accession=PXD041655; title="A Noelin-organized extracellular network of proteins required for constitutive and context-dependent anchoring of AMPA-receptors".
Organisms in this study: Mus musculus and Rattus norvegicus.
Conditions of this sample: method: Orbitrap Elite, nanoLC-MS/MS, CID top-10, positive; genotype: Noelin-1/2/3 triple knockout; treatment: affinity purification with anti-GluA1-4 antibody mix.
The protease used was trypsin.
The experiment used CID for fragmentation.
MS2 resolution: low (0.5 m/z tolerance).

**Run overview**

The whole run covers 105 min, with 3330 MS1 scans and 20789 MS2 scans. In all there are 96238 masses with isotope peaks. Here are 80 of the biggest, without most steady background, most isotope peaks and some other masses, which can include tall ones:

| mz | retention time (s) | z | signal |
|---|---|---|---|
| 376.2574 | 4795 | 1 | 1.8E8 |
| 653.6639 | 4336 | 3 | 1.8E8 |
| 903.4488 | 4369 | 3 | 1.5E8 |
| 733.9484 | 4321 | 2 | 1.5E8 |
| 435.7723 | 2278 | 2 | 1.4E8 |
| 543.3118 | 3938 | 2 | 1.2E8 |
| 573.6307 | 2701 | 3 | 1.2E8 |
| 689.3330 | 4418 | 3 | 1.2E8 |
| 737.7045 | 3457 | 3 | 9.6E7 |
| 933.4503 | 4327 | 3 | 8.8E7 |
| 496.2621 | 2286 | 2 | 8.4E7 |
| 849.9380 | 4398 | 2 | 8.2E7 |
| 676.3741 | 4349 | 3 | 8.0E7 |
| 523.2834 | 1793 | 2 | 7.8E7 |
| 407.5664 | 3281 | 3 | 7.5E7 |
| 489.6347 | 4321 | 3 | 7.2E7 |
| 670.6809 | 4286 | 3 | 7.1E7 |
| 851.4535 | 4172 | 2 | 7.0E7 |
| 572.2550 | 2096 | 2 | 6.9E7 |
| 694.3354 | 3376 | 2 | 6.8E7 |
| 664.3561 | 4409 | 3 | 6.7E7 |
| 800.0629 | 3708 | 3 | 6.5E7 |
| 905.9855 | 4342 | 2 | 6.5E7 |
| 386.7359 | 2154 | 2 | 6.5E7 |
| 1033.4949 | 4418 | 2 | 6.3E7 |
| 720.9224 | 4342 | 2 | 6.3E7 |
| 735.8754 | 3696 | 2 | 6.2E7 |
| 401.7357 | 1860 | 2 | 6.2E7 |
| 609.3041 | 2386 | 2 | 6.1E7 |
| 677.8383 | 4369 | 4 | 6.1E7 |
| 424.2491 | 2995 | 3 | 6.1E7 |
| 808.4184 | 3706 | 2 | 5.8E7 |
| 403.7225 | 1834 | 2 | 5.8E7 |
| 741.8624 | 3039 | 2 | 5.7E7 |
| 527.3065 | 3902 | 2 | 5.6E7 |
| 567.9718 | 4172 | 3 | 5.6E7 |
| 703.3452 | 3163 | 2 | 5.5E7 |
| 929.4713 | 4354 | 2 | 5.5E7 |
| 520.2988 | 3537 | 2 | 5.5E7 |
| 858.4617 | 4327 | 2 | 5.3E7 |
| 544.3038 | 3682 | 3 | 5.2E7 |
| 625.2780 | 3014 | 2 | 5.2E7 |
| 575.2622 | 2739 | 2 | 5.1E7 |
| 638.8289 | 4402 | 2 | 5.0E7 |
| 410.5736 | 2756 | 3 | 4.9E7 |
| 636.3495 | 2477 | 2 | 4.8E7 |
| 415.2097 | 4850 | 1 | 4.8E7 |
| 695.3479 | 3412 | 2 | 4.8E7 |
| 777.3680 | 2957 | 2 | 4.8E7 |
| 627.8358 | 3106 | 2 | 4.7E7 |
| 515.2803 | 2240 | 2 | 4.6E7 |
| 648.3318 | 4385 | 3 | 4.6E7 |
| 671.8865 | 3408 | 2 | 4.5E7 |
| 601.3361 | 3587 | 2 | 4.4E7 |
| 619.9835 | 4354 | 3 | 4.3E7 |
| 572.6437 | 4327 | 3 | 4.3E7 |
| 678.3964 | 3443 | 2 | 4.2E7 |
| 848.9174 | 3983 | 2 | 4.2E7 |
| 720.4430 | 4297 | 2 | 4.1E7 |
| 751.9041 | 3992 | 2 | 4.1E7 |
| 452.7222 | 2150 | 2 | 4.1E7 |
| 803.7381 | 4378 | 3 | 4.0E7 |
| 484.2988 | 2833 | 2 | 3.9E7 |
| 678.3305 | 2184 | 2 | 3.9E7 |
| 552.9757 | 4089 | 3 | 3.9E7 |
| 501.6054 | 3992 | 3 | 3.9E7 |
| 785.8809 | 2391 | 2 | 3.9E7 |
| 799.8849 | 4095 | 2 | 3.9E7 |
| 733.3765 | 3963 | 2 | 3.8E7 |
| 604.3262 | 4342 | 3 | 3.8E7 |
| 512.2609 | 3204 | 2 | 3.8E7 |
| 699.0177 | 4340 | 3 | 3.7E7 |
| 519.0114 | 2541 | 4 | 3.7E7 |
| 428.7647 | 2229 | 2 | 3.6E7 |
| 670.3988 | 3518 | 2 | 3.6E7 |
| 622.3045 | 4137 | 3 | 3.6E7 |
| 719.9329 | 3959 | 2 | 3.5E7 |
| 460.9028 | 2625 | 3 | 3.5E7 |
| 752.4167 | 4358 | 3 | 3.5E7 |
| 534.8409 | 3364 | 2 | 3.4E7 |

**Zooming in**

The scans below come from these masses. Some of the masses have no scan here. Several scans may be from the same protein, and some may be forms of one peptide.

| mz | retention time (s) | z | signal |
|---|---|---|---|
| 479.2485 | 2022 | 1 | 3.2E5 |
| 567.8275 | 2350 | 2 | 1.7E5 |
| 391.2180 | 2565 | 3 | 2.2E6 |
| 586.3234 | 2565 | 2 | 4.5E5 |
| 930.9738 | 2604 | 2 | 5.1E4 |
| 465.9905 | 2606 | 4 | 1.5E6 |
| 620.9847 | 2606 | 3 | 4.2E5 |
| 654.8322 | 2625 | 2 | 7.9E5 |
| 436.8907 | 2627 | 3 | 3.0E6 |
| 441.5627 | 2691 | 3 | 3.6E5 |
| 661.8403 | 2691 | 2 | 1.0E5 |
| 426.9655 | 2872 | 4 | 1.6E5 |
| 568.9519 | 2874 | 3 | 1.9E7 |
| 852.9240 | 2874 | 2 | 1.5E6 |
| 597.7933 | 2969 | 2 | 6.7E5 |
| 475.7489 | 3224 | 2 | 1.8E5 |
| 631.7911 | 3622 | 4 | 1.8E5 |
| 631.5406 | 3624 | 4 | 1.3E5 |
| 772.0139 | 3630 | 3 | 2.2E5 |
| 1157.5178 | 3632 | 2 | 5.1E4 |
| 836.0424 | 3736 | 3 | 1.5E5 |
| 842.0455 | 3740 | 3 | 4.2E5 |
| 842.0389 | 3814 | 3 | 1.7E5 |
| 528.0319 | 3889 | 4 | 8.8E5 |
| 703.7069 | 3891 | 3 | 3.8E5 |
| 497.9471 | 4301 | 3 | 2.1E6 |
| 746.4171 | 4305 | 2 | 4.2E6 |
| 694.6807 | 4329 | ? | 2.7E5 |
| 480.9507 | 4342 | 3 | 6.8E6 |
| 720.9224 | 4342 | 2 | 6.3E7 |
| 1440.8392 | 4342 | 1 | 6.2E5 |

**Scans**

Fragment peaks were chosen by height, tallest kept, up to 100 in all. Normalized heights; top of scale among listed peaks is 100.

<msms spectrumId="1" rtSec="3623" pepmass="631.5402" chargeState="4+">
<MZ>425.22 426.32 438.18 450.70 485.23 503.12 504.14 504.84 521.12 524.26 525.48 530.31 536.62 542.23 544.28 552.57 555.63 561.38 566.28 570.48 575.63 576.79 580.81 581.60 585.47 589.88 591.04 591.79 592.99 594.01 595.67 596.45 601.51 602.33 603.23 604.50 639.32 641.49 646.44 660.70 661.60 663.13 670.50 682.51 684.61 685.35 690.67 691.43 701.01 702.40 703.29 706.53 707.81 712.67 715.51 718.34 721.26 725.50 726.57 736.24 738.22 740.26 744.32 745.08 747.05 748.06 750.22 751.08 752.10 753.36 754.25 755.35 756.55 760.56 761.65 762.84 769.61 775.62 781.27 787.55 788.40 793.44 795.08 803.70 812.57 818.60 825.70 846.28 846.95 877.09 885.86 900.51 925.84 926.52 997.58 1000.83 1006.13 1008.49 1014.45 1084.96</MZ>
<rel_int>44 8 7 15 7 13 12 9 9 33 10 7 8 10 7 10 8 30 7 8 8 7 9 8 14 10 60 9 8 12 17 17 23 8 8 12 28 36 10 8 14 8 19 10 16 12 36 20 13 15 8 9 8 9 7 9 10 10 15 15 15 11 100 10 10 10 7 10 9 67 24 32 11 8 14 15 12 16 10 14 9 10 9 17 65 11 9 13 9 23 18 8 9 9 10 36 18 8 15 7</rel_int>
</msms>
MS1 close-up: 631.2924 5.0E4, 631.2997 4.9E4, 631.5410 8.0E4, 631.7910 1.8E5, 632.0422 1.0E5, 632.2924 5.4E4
Peptide call: AGQNGWHVSAIC[Carbamidomethyl]VENFNDVSYR
Match probability: 0.99
Next best: none
From: Glutamate receptor 4 (Gria4, Q9Z2W8)
Peak identities: 753.36 y_6, 812.57 b_15^2, 425.22 y_3, 641.49 b_12^2, 690.67 b_13^2, 1000.83 b_18^2, 524.26 y_4, 755.35 b_14^2, 561.38 b_11^2, 639.32 y_5, 754.25 y_6+i, 1014.45 y_8, 900.51 y_7, 1008.49 b_10, 426.32 y_3+i

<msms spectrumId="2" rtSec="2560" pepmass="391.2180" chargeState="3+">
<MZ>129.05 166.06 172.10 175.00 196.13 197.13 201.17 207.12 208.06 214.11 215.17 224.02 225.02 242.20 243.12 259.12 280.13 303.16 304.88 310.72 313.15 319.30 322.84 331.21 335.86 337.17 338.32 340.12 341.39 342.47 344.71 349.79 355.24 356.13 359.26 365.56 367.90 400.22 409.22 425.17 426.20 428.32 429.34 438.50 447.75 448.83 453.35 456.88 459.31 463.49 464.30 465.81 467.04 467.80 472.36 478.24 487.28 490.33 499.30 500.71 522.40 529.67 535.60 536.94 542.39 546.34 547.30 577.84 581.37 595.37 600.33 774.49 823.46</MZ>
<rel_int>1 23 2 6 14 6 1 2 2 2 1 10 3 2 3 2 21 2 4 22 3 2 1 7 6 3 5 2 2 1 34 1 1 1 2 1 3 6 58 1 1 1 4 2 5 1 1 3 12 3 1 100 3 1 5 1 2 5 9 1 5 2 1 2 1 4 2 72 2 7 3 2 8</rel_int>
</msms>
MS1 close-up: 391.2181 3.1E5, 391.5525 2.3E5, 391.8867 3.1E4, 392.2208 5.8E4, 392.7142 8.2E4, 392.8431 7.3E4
Peptide call: QLLEELDRR
Match probability: 0.99
Next best: none
From: Glutamate receptor 4 (Gria4, Q9Z2W8)
Peak identities: 465.81 y_7^2, 409.22 y_6^2, 344.71 y_5^2, 166.06 y_2^2, 280.13 y_4^2, 224.02 b_2-18 or y_3^2, 499.30 b_8^2, 823.46 b_7-18, 595.37 b_5-18, 331.21 y_2, 175.00 y_1, 522.40 y_8^2, 337.17 b_3-18, 313.15 y_2-18, 214.11 a_2

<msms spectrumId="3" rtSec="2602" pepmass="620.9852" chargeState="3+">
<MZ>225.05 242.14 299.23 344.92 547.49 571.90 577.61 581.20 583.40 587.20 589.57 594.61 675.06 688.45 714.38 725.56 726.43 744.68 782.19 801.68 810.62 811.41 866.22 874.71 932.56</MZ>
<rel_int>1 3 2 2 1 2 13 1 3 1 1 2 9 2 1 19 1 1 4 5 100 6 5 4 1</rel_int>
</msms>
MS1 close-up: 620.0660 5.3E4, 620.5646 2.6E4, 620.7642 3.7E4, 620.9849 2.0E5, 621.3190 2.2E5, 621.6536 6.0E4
Peptide call: IQGLTGNVQFDHYGRR
Match probability: 0.90
Next best: none
From: Glutamate receptor 4 (Gria4, Q9Z2W8)
Peak identities: 810.62 y_14^2, 725.56 y_12^2, 675.06 y_11^2, 801.68 y_14-18^2, 782.19 y_13^2, 874.71 y_15^2, 242.14 b_2, 583.40 y_15^3

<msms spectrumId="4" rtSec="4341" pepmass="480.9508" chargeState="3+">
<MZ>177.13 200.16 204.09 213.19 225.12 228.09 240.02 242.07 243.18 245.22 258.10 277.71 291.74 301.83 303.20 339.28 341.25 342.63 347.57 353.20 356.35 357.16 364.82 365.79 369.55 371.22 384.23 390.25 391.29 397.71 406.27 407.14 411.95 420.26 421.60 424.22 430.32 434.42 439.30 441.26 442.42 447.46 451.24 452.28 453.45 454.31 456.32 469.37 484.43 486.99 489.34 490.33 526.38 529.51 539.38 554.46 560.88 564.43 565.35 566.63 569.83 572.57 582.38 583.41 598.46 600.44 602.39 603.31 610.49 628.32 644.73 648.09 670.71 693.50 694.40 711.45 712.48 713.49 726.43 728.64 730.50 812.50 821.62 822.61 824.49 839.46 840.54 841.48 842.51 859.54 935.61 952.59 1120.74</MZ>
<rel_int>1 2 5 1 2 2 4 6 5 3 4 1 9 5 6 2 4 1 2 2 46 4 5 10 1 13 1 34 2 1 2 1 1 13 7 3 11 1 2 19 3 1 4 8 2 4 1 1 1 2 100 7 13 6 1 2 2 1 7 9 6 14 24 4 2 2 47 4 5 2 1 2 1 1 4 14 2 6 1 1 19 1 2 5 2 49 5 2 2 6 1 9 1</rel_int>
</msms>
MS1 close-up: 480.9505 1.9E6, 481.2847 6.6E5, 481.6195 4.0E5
Peptide call: LQNILEQIVSVGK
Match probability: 0.99
Next best: none
From: Glutamate receptor 4 (Gria4, Q9Z2W8)
Peak identities: 489.34 y_5, 839.46 b_7, 602.39 y_6, 356.35 b_6^2, 390.25 y_4, 582.38 b_5, 730.50 y_7, 441.26 a_4, 711.45 b_6, 526.38 b_9^2, 420.26 b_7^2, 430.32 y_8^2, 365.79 y_7^2, 952.59 b_8, 291.74 b_5^2, 452.28 b_4-17, 565.35 b_5-17, 490.33 y_5+i, 713.49 y_7-17, 569.83 b_10^2, 859.54 y_8, 303.20 y_3, 242.07 b_2, 840.54 b_7+i, 610.49 b_11-18^2, 204.09 y_2, 301.83 y_6^2, 603.31 y_6+i, 451.24 b_4-18, 583.41 b_5+i, 694.40 b_6-17, 245.22 y_5^2, 648.09 b_12^2, 560.88 b_10-18^2, 486.99 y_9^2, 600.44 y_11^2, 842.51 y_8-17, 391.29 y_4+i, 453.45 b_4-17+i

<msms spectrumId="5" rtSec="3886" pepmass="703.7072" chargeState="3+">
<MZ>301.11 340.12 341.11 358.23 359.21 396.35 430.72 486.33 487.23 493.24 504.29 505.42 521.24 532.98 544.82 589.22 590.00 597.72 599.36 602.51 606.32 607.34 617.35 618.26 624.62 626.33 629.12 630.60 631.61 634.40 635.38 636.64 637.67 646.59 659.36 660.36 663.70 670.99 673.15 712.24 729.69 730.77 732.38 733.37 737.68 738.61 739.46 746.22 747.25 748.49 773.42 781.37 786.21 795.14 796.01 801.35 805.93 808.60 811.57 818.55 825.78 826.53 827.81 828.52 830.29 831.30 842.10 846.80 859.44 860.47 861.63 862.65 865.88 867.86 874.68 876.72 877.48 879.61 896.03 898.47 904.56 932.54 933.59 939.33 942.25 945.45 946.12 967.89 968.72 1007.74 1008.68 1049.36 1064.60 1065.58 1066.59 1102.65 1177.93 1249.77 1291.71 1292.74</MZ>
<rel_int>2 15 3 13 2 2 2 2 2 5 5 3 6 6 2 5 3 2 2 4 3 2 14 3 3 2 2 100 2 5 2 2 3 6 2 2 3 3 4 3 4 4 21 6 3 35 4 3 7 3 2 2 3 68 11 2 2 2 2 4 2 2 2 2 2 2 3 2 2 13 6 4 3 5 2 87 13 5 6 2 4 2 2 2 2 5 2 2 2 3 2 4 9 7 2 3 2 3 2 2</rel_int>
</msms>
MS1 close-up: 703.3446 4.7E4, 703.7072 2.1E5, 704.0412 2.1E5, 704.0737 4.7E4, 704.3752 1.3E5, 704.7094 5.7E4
Peptide call: GYHYIIANLGFKDISLER
Match probability: 0.99
Next best: none
From: Glutamate receptor 4 (Gria4, Q9Z2W8)
Peak identities: 630.60 y_16^3, 876.72 y_15^2, 795.14 y_14^2, 738.61 y_13^2, 732.38 y_6, 340.12 b_3-18, 617.35 y_5, 358.23 b_3, 860.47 y_7, 1064.60 y_9, 1065.58 y_9+i, 532.98 y_9^2, 733.37 y_6+i, 521.24 b_4, 861.63 y_7+i, 634.40 b_5, 818.55 b_7, 618.26 y_5+i, 1102.65 b_10, 1249.77 b_11, 359.21 b_3+i, 599.36 y_5-18, 1292.74 y_11+i, 1291.71 y_11, 635.38 b_5+i

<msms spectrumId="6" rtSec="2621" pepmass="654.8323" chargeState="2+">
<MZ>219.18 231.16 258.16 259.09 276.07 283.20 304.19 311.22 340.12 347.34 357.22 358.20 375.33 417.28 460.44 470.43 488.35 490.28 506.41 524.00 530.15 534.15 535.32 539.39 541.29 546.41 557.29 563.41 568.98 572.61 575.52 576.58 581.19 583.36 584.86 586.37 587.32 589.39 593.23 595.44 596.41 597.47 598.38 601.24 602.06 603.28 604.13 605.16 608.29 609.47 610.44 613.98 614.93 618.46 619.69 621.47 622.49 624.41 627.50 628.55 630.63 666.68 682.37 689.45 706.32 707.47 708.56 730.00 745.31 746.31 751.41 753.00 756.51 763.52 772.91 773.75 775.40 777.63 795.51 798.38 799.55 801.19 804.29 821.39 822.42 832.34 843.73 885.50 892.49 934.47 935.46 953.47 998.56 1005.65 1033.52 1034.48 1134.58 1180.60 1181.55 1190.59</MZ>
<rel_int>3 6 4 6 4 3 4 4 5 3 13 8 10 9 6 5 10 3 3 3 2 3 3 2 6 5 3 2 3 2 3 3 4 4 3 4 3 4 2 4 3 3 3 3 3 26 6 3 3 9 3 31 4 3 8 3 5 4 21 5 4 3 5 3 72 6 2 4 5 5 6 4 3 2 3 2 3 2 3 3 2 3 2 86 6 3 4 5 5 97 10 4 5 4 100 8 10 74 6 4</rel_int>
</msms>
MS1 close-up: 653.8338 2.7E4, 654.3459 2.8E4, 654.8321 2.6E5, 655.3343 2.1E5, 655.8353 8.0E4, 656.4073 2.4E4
Peptide call: KFVIDC[Carbamidomethyl]EIER
Match probability: 0.99
Next best: none
From: Glutamate receptor 4 (Gria4, Q9Z2W8)
Peak identities: 1033.52 y_8, 934.47 y_7, 821.39 y_6, 1180.60 y_9, 706.32 y_5, 603.28 b_5, 357.22 b_3-18, 488.35 b_4, 1134.58 b_9, 935.46 y_7+i, 375.33 b_3, 417.28 y_3, 1034.48 y_8+i, 822.42 y_6+i, 259.09 b_2-17, 707.47 y_5+i, 460.44 a_4, 1181.55 y_9+i, 604.13 b_5+i, 546.41 y_4, 892.49 b_7, 470.43 b_4-18, 258.16 b_2-18, 586.37 b_5-17, 304.19 y_2, 347.34 a_3

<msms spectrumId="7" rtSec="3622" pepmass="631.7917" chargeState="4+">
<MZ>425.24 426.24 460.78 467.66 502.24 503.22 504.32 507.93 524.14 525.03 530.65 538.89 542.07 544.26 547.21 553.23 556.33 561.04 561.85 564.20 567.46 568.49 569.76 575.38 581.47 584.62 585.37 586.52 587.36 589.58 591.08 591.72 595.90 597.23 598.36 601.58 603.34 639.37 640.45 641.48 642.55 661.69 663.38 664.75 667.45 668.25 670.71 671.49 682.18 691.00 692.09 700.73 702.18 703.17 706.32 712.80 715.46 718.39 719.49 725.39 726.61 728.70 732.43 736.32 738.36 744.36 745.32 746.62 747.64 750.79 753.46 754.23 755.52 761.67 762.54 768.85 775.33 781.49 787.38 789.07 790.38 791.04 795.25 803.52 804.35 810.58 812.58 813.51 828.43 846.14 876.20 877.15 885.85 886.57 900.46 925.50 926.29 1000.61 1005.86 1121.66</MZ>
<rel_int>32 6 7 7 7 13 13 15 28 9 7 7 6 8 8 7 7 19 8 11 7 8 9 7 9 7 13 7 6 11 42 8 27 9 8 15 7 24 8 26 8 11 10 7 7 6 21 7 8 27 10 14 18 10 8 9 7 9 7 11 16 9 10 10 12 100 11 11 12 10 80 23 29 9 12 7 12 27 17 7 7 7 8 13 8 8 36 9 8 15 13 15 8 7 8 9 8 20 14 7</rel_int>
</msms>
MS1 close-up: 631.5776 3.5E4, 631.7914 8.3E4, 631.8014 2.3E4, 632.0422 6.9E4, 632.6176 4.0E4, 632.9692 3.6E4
Peptide call: AGQNGWHVSAIC[Carbamidomethyl]VENFNDVSYR isolated at M+1
Match probability: 0.99
Next best: none
From: Glutamate receptor 4 (Gria4, Q9Z2W8)
Peak identities: 753.46 y_6, 812.58 b_15^2, 425.24 y_3, 755.52 b_14^2, 524.14 y_4, 691.00 b_13^2, 641.48 b_12^2, 639.37 y_5, 1000.61 b_18^2, 702.18 y_11^2, 525.03 y_4+i, 640.45 y_5+i, 900.46 y_7, 1121.66 b_11, 426.24 y_3+i

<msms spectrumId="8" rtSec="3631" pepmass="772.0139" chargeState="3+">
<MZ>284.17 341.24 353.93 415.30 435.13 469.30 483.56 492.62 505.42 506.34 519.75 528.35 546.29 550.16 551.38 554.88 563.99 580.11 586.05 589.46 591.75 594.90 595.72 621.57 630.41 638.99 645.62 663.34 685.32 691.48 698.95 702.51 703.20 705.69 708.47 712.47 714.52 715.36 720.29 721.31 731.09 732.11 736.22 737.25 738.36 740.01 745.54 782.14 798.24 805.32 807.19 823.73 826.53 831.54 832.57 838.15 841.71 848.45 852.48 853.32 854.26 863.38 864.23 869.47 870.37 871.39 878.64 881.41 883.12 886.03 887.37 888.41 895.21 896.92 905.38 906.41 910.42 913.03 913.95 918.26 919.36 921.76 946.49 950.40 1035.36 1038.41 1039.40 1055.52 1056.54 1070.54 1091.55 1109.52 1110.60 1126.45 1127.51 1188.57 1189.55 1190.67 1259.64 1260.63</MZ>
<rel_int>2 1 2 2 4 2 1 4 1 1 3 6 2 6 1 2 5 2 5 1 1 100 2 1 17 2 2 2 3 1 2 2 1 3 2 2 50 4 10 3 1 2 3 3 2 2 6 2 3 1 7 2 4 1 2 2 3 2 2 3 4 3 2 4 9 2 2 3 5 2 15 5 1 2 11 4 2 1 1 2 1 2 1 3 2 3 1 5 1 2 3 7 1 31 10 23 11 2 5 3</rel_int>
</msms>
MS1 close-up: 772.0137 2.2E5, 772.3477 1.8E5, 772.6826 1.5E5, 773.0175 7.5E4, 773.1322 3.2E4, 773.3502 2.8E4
Peptide call: GNAGDC[Propionamide]LANPAAPWGQGIDMER
Match probability: 0.85
Next best: anything else - 0.15
From: Glutamate receptor 4 (Gria4, Q9Z2W8)
Peak identities: 594.90 y_10^2, 714.52 y_13^2, 1126.45 b_12, 1188.57 y_10, 630.41 y_11^2, 887.37 b_9, 905.38 y_8, 1189.55 y_10+i, 720.29 y_6, 1127.51 b_12+i, 870.37 b_9-17, 528.35 b_11^2, 550.16 y_4, 1055.52 b_11, 1259.64 y_11, 906.41 y_8+i, 435.13 y_3, 1091.55 y_9, 1260.63 y_11+i, 721.31 y_6+i, 863.38 y_16^2, 950.40 y_17^2, 1038.41 b_11-17, 848.45 y_7, 871.39 b_9-17+i, 663.34 y_5, 1056.54 b_11+i, 1039.40 b_11-17+i

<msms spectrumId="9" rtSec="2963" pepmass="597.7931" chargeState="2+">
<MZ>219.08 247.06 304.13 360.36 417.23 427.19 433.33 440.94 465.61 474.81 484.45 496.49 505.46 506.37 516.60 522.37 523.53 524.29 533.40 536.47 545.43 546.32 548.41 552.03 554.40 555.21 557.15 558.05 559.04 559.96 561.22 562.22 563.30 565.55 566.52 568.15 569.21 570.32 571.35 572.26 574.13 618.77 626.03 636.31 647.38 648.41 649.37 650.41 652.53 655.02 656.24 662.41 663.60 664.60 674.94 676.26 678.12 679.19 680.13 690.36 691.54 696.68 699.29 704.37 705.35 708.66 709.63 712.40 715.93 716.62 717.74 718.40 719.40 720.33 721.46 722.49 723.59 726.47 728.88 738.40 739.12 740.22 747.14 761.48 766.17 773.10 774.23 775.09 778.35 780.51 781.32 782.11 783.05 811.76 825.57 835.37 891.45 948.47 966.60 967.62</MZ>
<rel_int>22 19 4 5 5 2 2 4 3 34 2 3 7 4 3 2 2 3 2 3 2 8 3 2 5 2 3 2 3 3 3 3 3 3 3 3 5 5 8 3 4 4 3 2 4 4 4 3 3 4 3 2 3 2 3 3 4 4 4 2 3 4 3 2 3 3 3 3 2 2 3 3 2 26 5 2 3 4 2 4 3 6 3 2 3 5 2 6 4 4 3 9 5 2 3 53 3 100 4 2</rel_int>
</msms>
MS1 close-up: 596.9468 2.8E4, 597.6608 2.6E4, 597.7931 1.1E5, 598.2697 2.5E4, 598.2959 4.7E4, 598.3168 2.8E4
Against scan 6, this peptide measures about 114.08 Da lighter. Shared peaks include that scan's y_2, y_3 and y_4. Moved by the same mass: that scan's b_7 to 778.35 (b_6 here).
Peptide call: FVIDC[Propionamide]EIER
Match probability: 0.90
Next best: none
From: Glutamate receptor 4 (Gria4, Q9Z2W8)
Peak identities: 948.47 y_7, 835.37 y_6, 474.81 y_7^2, 720.33 y_5, 219.08 a_2, 247.06 b_2, 546.32 y_4, 721.46 y_5+i, 417.23 y_3, 649.37 b_5, 304.13 y_2, 778.35 b_6, 891.45 b_7

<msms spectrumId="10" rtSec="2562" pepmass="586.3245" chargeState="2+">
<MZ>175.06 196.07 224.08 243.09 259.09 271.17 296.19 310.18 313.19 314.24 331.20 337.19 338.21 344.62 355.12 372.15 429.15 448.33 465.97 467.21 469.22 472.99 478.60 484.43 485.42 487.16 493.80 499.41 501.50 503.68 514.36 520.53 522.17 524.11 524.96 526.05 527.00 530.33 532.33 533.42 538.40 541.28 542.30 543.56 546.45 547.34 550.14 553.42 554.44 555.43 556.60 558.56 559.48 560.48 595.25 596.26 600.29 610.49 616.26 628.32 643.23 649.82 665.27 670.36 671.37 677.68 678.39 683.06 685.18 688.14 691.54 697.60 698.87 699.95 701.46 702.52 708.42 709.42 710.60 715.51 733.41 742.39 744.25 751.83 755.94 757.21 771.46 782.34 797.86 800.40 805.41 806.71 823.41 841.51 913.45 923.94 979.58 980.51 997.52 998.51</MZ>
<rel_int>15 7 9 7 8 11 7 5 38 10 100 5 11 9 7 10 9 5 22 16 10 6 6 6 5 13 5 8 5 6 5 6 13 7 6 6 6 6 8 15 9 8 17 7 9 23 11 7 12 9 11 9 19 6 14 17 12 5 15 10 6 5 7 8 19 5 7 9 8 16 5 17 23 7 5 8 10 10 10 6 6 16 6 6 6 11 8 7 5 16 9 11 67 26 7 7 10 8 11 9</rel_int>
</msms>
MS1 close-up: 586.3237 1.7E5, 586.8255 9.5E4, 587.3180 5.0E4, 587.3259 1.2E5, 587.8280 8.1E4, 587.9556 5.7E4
Same neutral mass as scan 2, at another charge and at about the same time. The peaks in common include that scan's y_1, y_2 and y_7^2.
Peptide call: QLLEELDRR
Match probability: 0.99
Next best: none
From: Glutamate receptor 4 (Gria4, Q9Z2W8)
Peak identities: 331.20 y_2, 823.41 b_7-18, 313.19 y_2-18, 841.51 b_7, 465.97 y_7^2, 671.37 y_5-17, 559.48 y_4, 596.26 b_5-17, 542.30 y_4-17, 800.40 y_6-17, 175.06 y_1, 595.25 b_5-18, 338.21 b_3-17, 997.52 b_8, 979.58 b_8-18, 709.42 b_6-17, 708.42 b_6-18, 224.08 b_2-18, 670.36 y_5-18, 541.28 y_4-18, 913.45 y_7-17, 355.12 b_3, 560.48 y_4+i, 484.43 b_4, 337.19 b_3-18

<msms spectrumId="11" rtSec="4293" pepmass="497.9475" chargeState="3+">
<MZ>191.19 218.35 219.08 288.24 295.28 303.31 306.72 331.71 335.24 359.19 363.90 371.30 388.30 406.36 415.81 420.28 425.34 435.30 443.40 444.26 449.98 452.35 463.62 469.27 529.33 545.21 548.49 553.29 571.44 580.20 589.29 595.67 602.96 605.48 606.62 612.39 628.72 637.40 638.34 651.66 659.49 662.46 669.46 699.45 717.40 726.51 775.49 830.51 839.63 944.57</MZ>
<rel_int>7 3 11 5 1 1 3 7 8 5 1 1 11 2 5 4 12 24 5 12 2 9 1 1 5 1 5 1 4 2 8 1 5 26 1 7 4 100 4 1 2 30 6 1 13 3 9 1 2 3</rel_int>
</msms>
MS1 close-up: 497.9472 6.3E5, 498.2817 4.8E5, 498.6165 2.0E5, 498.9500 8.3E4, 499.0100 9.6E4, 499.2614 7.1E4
Peptide call: AFPSSVQIGGLFIR
Match probability: 0.99
Next best: none
From: Glutamate receptor 4 (Gria4, Q9Z2W8)
Peak identities: 637.40 y_12^2, 662.46 y_6, 605.48 y_5, 435.30 y_3, 717.40 b_7, 444.26 b_9^2, 219.08 b_2, 388.30 y_7^2, 775.49 y_7, 452.35 y_8^2, 589.29 b_6, 191.19 a_2, 331.71 y_6^2, 602.96 b_12^2, 359.19 b_7^2, 529.33 b_11^2, 415.81 b_8^2, 548.49 y_4, 218.35 y_3^2, 944.57 b_10, 606.62 y_5+i, 830.51 b_8

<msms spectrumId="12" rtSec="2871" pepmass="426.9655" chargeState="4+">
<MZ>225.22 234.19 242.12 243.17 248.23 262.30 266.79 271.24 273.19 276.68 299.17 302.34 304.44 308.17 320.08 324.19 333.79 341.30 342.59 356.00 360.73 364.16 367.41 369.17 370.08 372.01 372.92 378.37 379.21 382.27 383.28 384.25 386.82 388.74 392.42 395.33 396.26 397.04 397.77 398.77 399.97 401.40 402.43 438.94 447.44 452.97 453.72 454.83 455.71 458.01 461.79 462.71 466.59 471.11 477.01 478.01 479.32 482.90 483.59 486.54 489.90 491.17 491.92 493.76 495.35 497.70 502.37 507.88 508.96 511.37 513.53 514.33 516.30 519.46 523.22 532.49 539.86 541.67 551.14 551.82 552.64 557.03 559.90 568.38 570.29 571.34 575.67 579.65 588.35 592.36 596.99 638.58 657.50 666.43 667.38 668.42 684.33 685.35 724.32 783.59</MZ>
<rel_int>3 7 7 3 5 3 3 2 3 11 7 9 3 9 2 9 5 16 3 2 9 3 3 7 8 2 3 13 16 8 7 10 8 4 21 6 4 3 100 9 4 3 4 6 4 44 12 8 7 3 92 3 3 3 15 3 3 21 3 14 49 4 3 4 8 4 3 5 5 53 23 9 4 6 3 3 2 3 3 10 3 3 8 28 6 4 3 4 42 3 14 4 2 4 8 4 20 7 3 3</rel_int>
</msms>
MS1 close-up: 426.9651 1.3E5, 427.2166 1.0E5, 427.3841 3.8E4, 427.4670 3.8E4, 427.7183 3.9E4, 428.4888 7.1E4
Peptide call: IQGLTGNVQFDHYGR
Match probability: 0.98
Next best: none
From: Glutamate receptor 4 (Gria4, Q9Z2W8)
Peak identities: 397.77 y_6^2, 461.79 y_7^2, 511.37 y_8^2, 568.38 y_9^2, 392.42 b_8^2, 684.33 b_7, 341.30 y_8^3, 596.99 y_10^2, 324.19 y_5^2, 242.12 b_2, 299.17 b_3, 685.35 b_7+i, 570.29 b_6

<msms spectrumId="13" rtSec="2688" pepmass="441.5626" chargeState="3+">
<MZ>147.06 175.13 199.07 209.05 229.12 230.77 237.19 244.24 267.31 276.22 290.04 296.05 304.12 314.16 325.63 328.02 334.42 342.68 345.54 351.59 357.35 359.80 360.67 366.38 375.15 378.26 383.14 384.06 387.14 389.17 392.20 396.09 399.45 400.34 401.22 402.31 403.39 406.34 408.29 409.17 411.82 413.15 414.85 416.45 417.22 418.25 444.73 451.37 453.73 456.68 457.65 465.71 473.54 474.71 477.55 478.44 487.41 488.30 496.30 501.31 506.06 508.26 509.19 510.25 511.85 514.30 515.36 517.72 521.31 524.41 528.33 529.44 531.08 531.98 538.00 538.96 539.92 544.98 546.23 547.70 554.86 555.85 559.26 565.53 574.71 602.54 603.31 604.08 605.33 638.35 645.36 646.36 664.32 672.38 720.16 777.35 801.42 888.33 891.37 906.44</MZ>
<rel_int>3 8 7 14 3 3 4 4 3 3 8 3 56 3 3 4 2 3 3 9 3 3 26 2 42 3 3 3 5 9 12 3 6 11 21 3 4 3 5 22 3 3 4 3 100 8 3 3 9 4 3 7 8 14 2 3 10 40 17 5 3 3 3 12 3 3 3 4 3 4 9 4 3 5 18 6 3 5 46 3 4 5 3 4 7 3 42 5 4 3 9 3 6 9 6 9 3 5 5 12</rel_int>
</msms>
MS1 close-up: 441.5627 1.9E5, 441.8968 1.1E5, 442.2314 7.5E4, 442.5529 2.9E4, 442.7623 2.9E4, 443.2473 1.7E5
Relative to scan 6, this peptide measures about 14.02 Da heavier. Shared peaks include that scan's b_3, b_4, b_5, y_2, y_3 and y_4. Shifted by that mass: that scan's b_7 to 906.44.
Peptide call: KFVIDC[Propionamide]EIER
Match probability: 0.90
Next best: none
From: Glutamate receptor 4 (Gria4, Q9Z2W8)
Peak identities: 417.22 y_3, 304.12 y_2, 546.23 y_4, 375.15 b_3, 603.31 b_5, 488.30 b_4, 360.67 y_5^2, 409.17 y_6-18^2, 209.05 y_3^2, 474.71 y_7^2, 510.25 b_8^2, 906.44 b_7, 389.17 b_6^2, 453.73 b_7^2, 528.33 y_4-18, 351.59 y_5-18^2, 777.35 b_6, 175.13 y_1, 276.22 b_2

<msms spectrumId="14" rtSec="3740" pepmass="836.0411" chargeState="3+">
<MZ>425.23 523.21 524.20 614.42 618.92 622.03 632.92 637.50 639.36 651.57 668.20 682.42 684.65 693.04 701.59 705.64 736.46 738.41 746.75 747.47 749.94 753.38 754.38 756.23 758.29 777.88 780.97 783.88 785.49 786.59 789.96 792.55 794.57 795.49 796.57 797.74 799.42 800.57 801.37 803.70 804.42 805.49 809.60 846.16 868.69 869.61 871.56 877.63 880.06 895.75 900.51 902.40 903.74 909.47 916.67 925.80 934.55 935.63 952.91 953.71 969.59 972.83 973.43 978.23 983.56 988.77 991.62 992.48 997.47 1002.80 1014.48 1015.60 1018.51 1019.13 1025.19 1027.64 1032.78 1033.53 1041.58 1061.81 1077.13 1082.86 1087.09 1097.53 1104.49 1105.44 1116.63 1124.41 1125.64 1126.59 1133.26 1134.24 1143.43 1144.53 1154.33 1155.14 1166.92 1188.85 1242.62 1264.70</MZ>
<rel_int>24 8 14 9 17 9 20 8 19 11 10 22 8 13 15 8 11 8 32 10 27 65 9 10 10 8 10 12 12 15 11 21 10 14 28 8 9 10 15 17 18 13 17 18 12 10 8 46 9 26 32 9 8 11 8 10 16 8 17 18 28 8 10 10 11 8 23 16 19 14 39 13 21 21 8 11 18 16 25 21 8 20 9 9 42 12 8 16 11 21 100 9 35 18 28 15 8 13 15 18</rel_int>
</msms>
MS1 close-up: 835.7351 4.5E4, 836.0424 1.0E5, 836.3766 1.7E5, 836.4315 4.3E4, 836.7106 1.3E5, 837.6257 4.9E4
Peptide call: AGQ[Ammonia-loss]NGWHVSAIC[Carbamidomethyl]VENFNDVSYR
Match probability: 0.40
Next best: AGQN[Ammonia-loss]GWHVSAIC[Carbamidomethyl]VENFNDVSYR - 0.30; anything else - 0.30
Localization is not certain.
From: Glutamate receptor 4 (Gria4, Q9Z2W8), if the peptide is right
Peak identities for the first candidate: 753.38 y_6, 877.63 b_16^2, 1104.49 b_11, 1014.48 y_8, 1143.43 y_9, 746.75 b_14^2, 900.51 y_7, 1041.58 b_19^2, 425.23 y_3, 682.42 b_13^2, 632.92 b_12^2, 997.47 y_8-17, 639.36 y_5, 1144.53 y_9+i, 934.55 b_17^2, 1242.62 y_10, 1015.60 y_8+i, 1105.44 b_11+i, 973.43 b_10-18, 758.29 y_12^2, 754.38 y_6+i, 902.40 b_9-18, 637.50 y_16^3, 1077.13 y_18^2

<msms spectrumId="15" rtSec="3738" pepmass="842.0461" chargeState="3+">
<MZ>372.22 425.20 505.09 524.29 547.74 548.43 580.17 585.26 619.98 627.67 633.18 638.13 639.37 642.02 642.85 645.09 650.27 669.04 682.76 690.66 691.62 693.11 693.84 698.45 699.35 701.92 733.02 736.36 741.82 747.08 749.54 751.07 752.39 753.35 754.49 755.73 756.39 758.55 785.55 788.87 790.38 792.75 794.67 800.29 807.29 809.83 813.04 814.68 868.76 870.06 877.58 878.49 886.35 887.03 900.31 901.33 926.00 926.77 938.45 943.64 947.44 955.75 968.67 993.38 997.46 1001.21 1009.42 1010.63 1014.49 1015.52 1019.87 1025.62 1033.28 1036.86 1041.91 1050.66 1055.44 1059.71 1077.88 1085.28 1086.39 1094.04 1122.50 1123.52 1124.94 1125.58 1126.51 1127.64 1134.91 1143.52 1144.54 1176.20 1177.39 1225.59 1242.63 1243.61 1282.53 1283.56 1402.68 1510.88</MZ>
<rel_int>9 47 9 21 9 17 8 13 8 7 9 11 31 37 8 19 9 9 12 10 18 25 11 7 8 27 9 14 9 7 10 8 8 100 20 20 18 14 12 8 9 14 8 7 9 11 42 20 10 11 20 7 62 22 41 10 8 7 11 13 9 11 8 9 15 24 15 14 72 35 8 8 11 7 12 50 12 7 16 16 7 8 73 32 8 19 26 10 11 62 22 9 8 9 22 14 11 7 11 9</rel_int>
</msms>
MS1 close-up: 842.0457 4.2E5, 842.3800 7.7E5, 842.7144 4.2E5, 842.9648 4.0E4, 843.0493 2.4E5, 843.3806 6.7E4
Compared with scan 1, this peptide measures about 0.98 Da heavier. The peaks in common include scan 1's b_15^2, b_18^2, y_3, y_4, y_5, y_6, y_7 and y_8.
Peptide call: AGQN[Deamidated]GWHVSAIC[Carbamidomethyl]VENFNDVSYR
Match probability: 0.85
Next best: anything else - 0.15
From: Glutamate receptor 4 (Gria4, Q9Z2W8)
Peak identities: 753.35 y_6, 1122.50 b_11, 1014.49 y_8, 886.35 b_16^2, 1143.52 y_9, 1050.66 b_19^2, 425.20 y_3, 813.04 b_15^2, 900.31 y_7, 642.02 b_12^2, 1015.52 y_8+i, 1123.52 b_11+i, 639.37 y_5, 701.92 y_11^2, 1126.51 y_9-17, 1001.21 b_18^2, 1144.54 y_9+i, 1242.63 y_10, 887.03 y_15^2, 524.29 y_4, 754.49 y_6+i, 877.58 b_16-18^2, 1125.58 y_19-18^2 or y_9-18, 691.62 b_13^2, 997.46 y_8-17, 1009.42 b_10, 736.36 y_6-17, 1243.61 y_10+i, 758.55 y_12^2, 943.64 b_17^2, 1402.68 y_11, 938.45 b_9, 955.75 y_16^2, 1282.53 b_12, 1127.64 y_9-17+i, 901.33 y_7+i, 372.22 b_4, 1225.59 y_10-17, 752.39 b_7, 1094.04 b_20^2, 699.35 y_17^3, 747.08 b_14-18^2, 1283.56 b_12+i

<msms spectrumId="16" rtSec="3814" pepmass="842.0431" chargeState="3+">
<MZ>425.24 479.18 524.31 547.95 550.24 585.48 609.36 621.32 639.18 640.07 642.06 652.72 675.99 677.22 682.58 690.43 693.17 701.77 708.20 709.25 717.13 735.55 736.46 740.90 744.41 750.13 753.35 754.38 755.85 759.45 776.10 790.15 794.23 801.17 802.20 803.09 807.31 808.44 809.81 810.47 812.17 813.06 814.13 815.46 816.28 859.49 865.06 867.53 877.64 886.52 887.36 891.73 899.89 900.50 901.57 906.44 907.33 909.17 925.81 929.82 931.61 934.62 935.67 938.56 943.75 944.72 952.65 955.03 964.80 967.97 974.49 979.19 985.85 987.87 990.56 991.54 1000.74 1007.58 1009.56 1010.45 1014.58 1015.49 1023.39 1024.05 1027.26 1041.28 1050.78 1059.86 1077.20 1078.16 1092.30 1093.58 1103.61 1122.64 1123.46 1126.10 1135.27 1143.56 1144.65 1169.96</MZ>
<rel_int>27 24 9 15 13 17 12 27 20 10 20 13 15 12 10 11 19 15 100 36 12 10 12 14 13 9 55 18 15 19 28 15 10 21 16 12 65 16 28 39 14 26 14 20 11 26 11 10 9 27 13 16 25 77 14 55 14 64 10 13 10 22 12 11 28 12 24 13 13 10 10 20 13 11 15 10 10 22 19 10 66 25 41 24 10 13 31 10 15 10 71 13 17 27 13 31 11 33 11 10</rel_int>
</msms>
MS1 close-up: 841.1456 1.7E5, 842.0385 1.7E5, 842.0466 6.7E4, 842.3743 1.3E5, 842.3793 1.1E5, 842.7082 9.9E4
The same precursor as scan 15. The peaks in common include that scan's b_16^2, b_19^2, y_3, y_4, y_6, y_7, y_8 and y_9.
Peptide call: AGQN[Deamidated]GWHVSAIC[Carbamidomethyl]VENFNDVSYR
Match probability: 0.90
Next best: AGQ[Deamidated]NGWHVSAIC[Carbamidomethyl]VENFNDVSYR - 0.05
Localization is not certain.
From: Glutamate receptor 4 (Gria4, Q9Z2W8)
Peak identities for the first candidate: 900.50 y_7, 1014.58 y_8, 753.35 y_6, 1143.56 y_9, 1050.78 b_19^2, 1122.64 b_11, 621.32 y_5-18, 886.52 b_16^2, 425.24 y_3, 813.06 b_15^2, 1015.49 y_8+i, 642.06 b_12^2, 1009.56 b_10, 754.38 y_6+i, 755.85 b_14^2, 1077.20 y_18^2, 901.57 y_7+i, 1123.46 b_11+i, 1144.65 y_9+i, 938.56 b_9, 1010.45 b_10+i, 524.31 y_4

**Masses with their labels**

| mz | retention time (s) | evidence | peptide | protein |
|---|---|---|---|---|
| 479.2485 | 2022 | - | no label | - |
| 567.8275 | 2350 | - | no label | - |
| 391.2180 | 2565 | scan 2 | QLLEELDRR | Gria4 |
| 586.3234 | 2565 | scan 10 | QLLEELDRR | Gria4 |
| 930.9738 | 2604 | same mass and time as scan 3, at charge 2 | IQGLTGNVQFDHYGRR | Gria4 |
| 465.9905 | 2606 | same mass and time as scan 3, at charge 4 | IQGLTGNVQFDHYGRR | Gria4 |
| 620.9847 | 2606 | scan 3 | IQGLTGNVQFDHYGRR | Gria4 |
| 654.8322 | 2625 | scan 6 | KFVIDC[Carbamidomethyl]EIER | Gria4 |
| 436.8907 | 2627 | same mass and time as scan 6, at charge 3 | KFVIDC[Carbamidomethyl]EIER | Gria4 |
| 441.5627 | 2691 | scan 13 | KFVIDC[Propionamide]EIER | Gria4 |
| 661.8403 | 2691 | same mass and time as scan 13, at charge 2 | KFVIDC[Propionamide]EIER | Gria4 |
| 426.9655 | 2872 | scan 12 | IQGLTGNVQFDHYGR | Gria4 |
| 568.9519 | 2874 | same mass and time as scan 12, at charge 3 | IQGLTGNVQFDHYGR | Gria4 |
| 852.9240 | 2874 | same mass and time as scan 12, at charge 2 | IQGLTGNVQFDHYGR | Gria4 |
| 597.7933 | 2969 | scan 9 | FVIDC[Propionamide]EIER | Gria4 |
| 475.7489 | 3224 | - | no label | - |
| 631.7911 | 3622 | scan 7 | AGQNGWHVSAIC[Carbamidomethyl]VENFNDVSYR isolated at M+1 | Gria4 |
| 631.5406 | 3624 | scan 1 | AGQNGWHVSAIC[Carbamidomethyl]VENFNDVSYR | Gria4 |
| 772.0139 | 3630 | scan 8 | GNAGDC[Propionamide]LANPAAPWGQGIDMER | Gria4 |
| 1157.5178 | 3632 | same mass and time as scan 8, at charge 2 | GNAGDC[Propionamide]LANPAAPWGQGIDMER | Gria4 |
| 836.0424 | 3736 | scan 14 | AGQ[Ammonia-loss]NGWHVSAIC[Carbamidomethyl]VENFNDVSYR (only a guess) | Gria4, if the peptide is right |
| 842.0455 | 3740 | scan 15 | AGQN[Deamidated]GWHVSAIC[Carbamidomethyl]VENFNDVSYR | Gria4 |
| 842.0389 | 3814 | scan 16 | AGQN[Deamidated]GWHVSAIC[Carbamidomethyl]VENFNDVSYR (site uncertain) | Gria4 |
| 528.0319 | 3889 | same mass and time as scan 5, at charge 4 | GYHYIIANLGFKDISLER | Gria4 |
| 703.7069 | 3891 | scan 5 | GYHYIIANLGFKDISLER | Gria4 |
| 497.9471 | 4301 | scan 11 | AFPSSVQIGGLFIR | Gria4 |
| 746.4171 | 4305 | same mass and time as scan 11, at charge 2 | AFPSSVQIGGLFIR | Gria4 |
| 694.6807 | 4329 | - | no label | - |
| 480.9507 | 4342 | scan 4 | LQNILEQIVSVGK | Gria4 |
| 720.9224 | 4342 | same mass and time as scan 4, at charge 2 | LQNILEQIVSVGK | Gria4 |
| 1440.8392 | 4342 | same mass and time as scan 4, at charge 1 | LQNILEQIVSVGK | Gria4 |

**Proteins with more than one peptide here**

- Scans 1, 2, 3, 4, 5, 6, 7, 8, 9, 10, 11, 12, 13, 15 and 16: 10 peptides of Glutamate receptor 4 (Gria4, Q9Z2W8). These scans cover residues 22-35, 174-204, 208-230, 234-251, 326-347 and 354-369 of its 902 residues. Scan 14 may belong here too.